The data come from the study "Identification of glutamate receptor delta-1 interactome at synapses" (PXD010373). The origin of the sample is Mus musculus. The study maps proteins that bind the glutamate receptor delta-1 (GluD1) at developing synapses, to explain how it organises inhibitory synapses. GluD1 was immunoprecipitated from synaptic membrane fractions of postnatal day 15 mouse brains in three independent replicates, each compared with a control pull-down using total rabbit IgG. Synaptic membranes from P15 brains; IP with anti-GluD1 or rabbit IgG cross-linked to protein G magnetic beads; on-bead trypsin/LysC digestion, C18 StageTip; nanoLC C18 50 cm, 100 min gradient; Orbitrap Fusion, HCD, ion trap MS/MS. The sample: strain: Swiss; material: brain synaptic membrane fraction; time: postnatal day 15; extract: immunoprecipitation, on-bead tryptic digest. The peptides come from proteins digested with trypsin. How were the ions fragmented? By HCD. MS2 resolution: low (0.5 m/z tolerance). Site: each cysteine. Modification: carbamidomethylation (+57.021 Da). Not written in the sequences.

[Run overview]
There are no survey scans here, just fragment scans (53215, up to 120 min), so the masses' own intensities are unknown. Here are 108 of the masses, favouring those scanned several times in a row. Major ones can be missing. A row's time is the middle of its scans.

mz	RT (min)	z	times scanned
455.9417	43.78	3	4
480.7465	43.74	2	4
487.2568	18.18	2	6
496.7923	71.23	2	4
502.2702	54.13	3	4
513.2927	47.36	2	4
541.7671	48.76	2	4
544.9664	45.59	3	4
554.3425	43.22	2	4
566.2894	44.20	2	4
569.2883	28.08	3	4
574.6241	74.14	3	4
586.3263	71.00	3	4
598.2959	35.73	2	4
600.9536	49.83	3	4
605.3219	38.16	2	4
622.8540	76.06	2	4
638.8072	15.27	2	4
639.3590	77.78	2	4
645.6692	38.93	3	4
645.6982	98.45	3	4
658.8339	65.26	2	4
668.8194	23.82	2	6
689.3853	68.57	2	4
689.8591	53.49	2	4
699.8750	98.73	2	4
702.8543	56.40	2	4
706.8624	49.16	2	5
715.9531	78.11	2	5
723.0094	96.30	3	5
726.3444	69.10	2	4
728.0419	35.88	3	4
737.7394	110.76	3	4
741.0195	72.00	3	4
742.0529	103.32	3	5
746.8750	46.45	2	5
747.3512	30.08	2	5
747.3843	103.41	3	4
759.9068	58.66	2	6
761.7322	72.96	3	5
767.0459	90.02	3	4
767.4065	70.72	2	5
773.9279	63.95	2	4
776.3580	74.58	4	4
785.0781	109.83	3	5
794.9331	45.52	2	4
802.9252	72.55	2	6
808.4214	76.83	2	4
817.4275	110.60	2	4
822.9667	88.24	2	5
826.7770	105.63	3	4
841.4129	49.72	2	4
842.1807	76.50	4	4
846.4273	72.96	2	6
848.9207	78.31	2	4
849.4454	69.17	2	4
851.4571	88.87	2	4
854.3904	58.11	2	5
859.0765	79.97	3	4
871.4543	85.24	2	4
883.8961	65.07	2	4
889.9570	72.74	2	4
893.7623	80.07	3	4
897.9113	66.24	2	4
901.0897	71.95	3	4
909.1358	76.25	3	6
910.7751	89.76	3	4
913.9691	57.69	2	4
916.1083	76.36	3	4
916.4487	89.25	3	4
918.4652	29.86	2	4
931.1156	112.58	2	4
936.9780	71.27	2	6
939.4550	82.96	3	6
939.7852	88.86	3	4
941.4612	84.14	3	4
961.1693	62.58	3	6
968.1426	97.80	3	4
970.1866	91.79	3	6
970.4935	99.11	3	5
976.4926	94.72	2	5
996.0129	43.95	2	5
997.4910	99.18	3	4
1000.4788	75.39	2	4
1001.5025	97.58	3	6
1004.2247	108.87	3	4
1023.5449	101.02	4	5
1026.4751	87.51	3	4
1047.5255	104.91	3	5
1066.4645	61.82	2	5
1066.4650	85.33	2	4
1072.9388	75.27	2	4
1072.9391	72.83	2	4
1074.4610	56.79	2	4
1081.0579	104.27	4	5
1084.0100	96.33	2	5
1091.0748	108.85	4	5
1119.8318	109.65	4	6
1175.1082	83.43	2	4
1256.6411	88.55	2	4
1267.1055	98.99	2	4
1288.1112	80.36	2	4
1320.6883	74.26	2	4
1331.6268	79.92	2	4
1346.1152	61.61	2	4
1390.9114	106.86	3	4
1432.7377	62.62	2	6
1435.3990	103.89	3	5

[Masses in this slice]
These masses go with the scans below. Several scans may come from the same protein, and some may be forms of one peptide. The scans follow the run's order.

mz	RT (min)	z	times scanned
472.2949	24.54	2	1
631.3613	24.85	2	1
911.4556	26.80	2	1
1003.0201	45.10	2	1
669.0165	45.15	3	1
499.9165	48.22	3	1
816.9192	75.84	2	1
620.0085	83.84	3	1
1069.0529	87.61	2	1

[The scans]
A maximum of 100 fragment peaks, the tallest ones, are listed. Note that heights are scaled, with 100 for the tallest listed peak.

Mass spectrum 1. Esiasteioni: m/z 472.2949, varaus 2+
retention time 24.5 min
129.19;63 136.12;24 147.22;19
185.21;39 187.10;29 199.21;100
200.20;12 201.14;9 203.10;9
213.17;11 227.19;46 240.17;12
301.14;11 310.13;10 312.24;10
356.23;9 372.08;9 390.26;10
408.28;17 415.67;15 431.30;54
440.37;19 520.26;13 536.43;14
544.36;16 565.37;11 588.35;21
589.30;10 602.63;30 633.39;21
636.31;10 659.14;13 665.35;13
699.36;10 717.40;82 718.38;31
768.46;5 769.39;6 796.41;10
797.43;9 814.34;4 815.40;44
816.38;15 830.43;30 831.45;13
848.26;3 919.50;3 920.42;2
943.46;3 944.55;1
Likeliest peptide: ILEVVKDK
How sure: leaning, 75%
Other candidates: none
From: Cytochrome c oxidase subunit 5A, mitochondrial (Cox5a, P12787), if the peptide is right
Interpreted peaks: y(1)-H2O at 129.19; y(1) at 147.22; a(2) at 199.21; b(2) at 227.19; b(3) at 356.23; y(3) at 390.26; y(7)^2 at 415.67; y(5) at 588.35; y(5) iso1 at 589.30; b(6)-NH3 at 665.35; y(6)-H2O at 699.36; y(6) at 717.40; y(6) iso1 at 718.38; a(7) at 769.39; y(7) at 830.43; y(7) iso1 at 831.45

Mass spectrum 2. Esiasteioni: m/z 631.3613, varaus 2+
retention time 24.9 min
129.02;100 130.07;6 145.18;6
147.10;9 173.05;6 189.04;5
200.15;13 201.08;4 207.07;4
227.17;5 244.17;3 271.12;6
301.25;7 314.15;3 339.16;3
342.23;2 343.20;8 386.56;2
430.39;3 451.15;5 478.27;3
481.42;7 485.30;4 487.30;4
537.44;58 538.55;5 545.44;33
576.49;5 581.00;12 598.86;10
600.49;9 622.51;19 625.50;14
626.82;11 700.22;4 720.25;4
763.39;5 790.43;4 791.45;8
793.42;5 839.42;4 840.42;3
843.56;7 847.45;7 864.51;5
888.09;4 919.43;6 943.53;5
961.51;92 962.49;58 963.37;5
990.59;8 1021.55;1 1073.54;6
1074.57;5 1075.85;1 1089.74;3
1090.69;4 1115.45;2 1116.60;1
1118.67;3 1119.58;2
Likeliest peptide: TAKPTYLGSPVK
How sure: confident, 99%
Other candidates: none
From: MAP7 domain-containing protein 2 (Map7d2, A2AG50)
Interpreted peaks: y(1)-H2O at 129.02; a(2) at 145.18; y(1) at 147.10; b(2) at 173.05; b(3) at 301.25; y(3) at 343.20; y(4) at 430.39; y(5) at 487.30; y(10)^2 at 545.44; y(11)^2 at 581.00; y(6) at 600.49; prec-H2O^2 at 622.51; y(7) at 763.39; y(8)-NH3 at 847.45; y(8) at 864.51; b(9) at 919.43; y(9)-H2O at 943.53; y(9) at 961.51; y(9) iso1 at 962.49; y(10) at 1089.74; b(11) at 1115.45; b(11) iso1 at 1116.60

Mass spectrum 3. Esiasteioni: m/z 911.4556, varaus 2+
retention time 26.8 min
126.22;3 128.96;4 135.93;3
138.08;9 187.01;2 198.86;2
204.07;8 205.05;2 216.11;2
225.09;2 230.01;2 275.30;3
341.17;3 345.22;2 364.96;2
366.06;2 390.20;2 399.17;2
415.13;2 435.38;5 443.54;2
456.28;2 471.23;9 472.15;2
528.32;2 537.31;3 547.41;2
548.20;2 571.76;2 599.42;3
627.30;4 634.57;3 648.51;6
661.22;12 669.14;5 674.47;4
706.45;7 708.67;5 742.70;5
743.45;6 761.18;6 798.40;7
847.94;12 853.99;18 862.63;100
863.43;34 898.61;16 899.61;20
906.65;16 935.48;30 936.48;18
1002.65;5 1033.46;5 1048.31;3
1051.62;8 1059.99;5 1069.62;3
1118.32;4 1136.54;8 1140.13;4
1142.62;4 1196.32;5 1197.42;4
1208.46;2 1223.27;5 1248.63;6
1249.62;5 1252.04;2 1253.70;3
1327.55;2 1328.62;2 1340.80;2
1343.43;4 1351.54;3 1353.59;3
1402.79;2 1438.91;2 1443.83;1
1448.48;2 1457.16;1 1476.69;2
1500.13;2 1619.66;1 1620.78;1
Likeliest peptide: no peptide assigned

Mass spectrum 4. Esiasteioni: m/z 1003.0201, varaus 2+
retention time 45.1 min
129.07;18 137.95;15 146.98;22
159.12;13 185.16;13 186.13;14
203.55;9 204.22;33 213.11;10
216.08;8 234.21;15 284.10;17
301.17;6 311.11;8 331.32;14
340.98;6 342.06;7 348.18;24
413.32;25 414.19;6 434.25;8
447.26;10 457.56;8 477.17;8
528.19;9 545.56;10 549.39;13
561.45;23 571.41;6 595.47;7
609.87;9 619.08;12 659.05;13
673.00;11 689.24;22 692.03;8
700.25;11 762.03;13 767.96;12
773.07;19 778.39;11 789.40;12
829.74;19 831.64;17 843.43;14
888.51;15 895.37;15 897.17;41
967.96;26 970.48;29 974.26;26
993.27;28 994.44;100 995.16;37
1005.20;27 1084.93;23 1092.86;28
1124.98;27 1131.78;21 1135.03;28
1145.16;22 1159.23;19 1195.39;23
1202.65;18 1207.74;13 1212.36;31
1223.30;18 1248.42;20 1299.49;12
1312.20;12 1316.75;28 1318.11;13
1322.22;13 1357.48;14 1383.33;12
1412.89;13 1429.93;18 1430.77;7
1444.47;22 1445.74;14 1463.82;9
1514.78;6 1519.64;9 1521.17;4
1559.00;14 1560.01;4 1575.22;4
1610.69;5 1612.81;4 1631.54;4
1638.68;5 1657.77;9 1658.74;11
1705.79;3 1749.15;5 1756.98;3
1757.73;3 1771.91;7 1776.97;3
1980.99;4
Likeliest peptide: IVAEYLNGAVREENVNSK
How sure: confident, 99%
Other candidates: none
From: Large ribosomal subunit protein mL43 (Mrpl43, Q5RL20)
Interpreted peaks: y(1)-H2O at 129.07; y(1) at 146.98; a(2) at 185.16; b(2) at 213.11; y(2)-H2O at 216.08; y(2) at 234.21; b(3) at 284.10; y(3) at 348.18; b(4) at 413.32; b(4) iso1 at 414.19; y(4) at 447.26; y(5) at 561.45; y(12)^2 at 659.05; b(6) at 689.24; b(8)-NH3 at 843.43; y(16)^2 at 897.17; prec-H2O^2 at 994.44; y(11) at 1202.65; y(12)-NH3 at 1299.49; y(12) at 1316.75; b(15) at 1657.77; b(15) iso1 at 1658.74; b(16) at 1771.91

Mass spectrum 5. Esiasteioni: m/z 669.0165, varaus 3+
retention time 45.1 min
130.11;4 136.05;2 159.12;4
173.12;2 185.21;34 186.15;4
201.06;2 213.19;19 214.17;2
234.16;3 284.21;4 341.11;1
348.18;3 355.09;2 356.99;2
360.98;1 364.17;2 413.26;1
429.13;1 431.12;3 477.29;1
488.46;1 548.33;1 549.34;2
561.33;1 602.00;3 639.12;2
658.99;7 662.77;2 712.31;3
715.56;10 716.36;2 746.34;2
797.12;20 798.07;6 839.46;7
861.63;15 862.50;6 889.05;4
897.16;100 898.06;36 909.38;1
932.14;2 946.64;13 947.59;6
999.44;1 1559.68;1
The same neutral mass as scan 4, in a different charge state and at about the same time. Recurring here: scan 4's b(2), b(3), b(4), y(2), y(3) and y(16)^2.
Likeliest peptide: IVAEYLNGAVREENVNSK
How sure: confident, 99%
Other candidates: none
From: Large ribosomal subunit protein mL43 (Mrpl43, Q5RL20)
Interpreted peaks: y(1)-NH3 at 130.11; Imm-Y at 136.05; a(2) at 185.21; b(2) at 213.19; y(2) at 234.16; b(3) at 284.21; y(3) at 348.18; b(4) at 413.26; y(11)^2 at 602.00; y(13)^2 at 715.56; y(14)^2 at 797.12; y(15)^2 at 861.63; y(16)^2 at 897.16; y(17)^2 at 946.64

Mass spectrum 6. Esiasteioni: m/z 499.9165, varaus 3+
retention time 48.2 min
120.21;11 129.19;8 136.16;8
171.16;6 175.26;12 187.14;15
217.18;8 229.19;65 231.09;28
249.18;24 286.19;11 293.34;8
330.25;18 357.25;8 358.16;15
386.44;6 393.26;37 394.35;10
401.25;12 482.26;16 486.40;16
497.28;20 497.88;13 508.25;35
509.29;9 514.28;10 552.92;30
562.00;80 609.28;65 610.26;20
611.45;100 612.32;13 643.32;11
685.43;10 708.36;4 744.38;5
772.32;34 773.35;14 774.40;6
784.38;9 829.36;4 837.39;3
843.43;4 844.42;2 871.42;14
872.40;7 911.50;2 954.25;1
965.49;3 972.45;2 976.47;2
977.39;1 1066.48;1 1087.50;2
Likeliest peptide: EFVEREVTDFAR
How sure: confident, 99%
Other candidates: none
From: Large ribosomal subunit protein mL43 (Mrpl43, Q5RL20)
Interpreted peaks: Imm-F at 120.21; y(1) at 175.26; y(2)-NH3 at 229.19; a(2) at 249.18; b(3)-H2O at 358.16; y(3) at 393.26; y(3) iso1 at 394.35; y(8)^2 at 497.28; y(4) at 508.25; y(4) iso1 at 509.29; y(9)^2 at 562.00; y(5) at 609.28; y(5) iso1 at 610.26; y(10)^2 at 611.45; b(5)-H2O at 643.32; y(6) at 708.36; b(6)-H2O at 772.32; b(6)-H2O iso1 at 773.35; y(7) at 837.39; b(7)-H2O at 871.42

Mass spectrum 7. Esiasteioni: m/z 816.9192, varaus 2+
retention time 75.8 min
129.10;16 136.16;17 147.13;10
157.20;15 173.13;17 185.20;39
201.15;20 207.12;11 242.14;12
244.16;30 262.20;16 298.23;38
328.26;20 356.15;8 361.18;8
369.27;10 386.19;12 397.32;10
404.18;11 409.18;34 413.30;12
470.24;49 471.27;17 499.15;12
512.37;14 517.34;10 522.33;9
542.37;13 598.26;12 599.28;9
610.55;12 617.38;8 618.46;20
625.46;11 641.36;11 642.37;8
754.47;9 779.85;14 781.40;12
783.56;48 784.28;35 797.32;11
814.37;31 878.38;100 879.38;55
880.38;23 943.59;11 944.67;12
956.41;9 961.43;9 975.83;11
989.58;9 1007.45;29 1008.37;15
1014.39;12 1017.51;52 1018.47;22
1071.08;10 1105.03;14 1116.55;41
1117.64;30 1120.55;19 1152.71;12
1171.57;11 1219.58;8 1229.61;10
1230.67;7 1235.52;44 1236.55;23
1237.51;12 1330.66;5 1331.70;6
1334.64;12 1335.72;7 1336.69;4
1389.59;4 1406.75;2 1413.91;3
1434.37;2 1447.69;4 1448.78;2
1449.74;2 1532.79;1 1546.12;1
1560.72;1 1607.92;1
Likeliest peptide: GMNTLVGYDLVPEPK
How sure: confident, 98%
Other candidates: none
From: Cytochrome c oxidase subunit 5A, mitochondrial (Cox5a, P12787)
Interpreted peaks: y(1)-H2O at 129.10; Imm-Y at 136.16; y(1) at 147.13; y(2) at 244.16; y(3)-NH3 at 356.15; b(4)-H2O at 386.19; b(4) at 404.18; y(4) at 470.24; y(4) iso1 at 471.27; b(5)-H2O at 499.15; b(5) at 517.34; b(6)-H2O at 598.26; y(7) at 797.32; y(9) at 1017.51; y(9) iso1 at 1018.47; y(10) at 1116.55; y(10) iso1 at 1117.64; y(11) at 1229.61; y(11) iso1 at 1230.67; y(12) at 1330.66; b(13) at 1389.59

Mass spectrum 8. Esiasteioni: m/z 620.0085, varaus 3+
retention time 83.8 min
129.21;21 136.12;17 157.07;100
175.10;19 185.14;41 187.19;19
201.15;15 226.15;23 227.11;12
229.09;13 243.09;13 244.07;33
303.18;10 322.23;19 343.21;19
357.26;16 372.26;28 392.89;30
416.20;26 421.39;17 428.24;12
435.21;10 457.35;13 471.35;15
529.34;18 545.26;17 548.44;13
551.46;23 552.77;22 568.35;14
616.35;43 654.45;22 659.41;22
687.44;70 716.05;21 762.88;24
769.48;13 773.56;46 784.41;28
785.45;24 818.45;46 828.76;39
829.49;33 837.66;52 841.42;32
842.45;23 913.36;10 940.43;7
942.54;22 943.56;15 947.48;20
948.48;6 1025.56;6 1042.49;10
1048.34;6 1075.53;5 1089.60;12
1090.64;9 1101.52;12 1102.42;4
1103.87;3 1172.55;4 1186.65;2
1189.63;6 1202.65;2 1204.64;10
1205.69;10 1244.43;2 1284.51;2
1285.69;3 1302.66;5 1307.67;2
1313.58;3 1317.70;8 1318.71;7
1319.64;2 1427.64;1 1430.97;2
Likeliest peptide: ALQDILDFTGPPAFPKK
How sure: fairly confident, 95%
Other candidates: none
From: MAP7 domain-containing protein 2 (Map7d2, A2AG50)
Interpreted peaks: a(2) at 157.07; b(2) at 185.14; y(3) at 372.26; y(7)^2 at 392.89; y(8)^2 at 421.39; b(4) at 428.24; y(10)^2 at 545.26; b(6) at 654.45; y(12)^2 at 659.41; y(6) at 687.44; y(13)^2 at 716.05; b(7) at 769.48; y(14)^2 at 773.56; y(7) at 784.41; y(15)^2 at 837.66; y(8) at 841.42; y(9) at 942.54; y(9) iso1 at 943.56; y(10) at 1089.60; y(10) iso1 at 1090.64; y(11)-H2O at 1186.65; y(11) at 1204.64; y(12) at 1317.70; y(12) iso1 at 1318.71

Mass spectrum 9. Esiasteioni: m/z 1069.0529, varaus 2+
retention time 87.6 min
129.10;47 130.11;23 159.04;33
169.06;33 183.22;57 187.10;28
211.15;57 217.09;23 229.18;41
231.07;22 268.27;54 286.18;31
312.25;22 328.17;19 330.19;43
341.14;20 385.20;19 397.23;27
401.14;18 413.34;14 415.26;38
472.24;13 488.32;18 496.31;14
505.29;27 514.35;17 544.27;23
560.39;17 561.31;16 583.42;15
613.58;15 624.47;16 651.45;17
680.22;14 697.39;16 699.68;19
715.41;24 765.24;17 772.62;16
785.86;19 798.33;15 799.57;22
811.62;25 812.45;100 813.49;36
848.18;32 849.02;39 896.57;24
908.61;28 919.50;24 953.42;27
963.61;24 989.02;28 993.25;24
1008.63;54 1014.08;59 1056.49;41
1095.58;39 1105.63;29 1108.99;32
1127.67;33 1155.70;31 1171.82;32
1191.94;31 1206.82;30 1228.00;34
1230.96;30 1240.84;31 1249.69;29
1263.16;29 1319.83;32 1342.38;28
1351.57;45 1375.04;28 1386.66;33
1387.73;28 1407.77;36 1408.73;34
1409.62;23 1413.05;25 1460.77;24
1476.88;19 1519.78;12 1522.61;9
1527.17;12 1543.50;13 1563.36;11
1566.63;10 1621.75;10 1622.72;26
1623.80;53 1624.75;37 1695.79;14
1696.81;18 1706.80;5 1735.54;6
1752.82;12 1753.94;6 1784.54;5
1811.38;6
Likeliest peptide: LDREERHGDISTPLGNLSK
How sure: tentative, 55%
Other candidates: none
From: DNA replication ATP-dependent helicase/nuclease DNA2 (Dna2, Q6ZQJ5), if the peptide is right
Interpreted peaks: y(1)-H2O at 129.10; b(2)-H2O at 211.15; y(2)-NH3 at 217.09; b(2) at 229.18; b(3) at 385.20; b(4)-H2O at 496.31; b(4) at 514.35; b(6) at 799.57; y(15)^2 at 812.45; a(7) at 908.61; b(7)-NH3 at 919.50; b(8) at 993.25; y(14)-H2O at 1476.88; y(15) at 1623.80; y(15) iso1 at 1624.75; y(16) at 1752.82; y(16) iso1 at 1753.94

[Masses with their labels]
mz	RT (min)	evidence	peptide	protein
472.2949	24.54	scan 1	ILEVVKDK (uncertain)	Cox5a, if the peptide is right
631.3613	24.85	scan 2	TAKPTYLGSPVK	Map7d2
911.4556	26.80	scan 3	unknown	-
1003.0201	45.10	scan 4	IVAEYLNGAVREENVNSK	Mrpl43
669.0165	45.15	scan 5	IVAEYLNGAVREENVNSK	Mrpl43
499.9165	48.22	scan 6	EFVEREVTDFAR	Mrpl43
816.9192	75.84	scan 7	GMNTLVGYDLVPEPK	Cox5a
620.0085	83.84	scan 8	ALQDILDFTGPPAFPKK	Map7d2
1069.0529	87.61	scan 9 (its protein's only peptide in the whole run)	LDREERHGDISTPLGNLSK (uncertain)	Dna2, if the peptide is right (rests on one peptide)

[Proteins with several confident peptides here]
- Scans 2 and 8: 2 peptides of MAP7 domain-containing protein 2 (Map7d2, A2AG50). These scans cover residues 349-360 and 734-750 of its 781 residues.
- Scans 4, 5 and 6: 2 peptides of Large ribosomal subunit protein mL43 (Mrpl43, Q5RL20). These scans cover residues 45-56 and 75-92 of its 159 residues.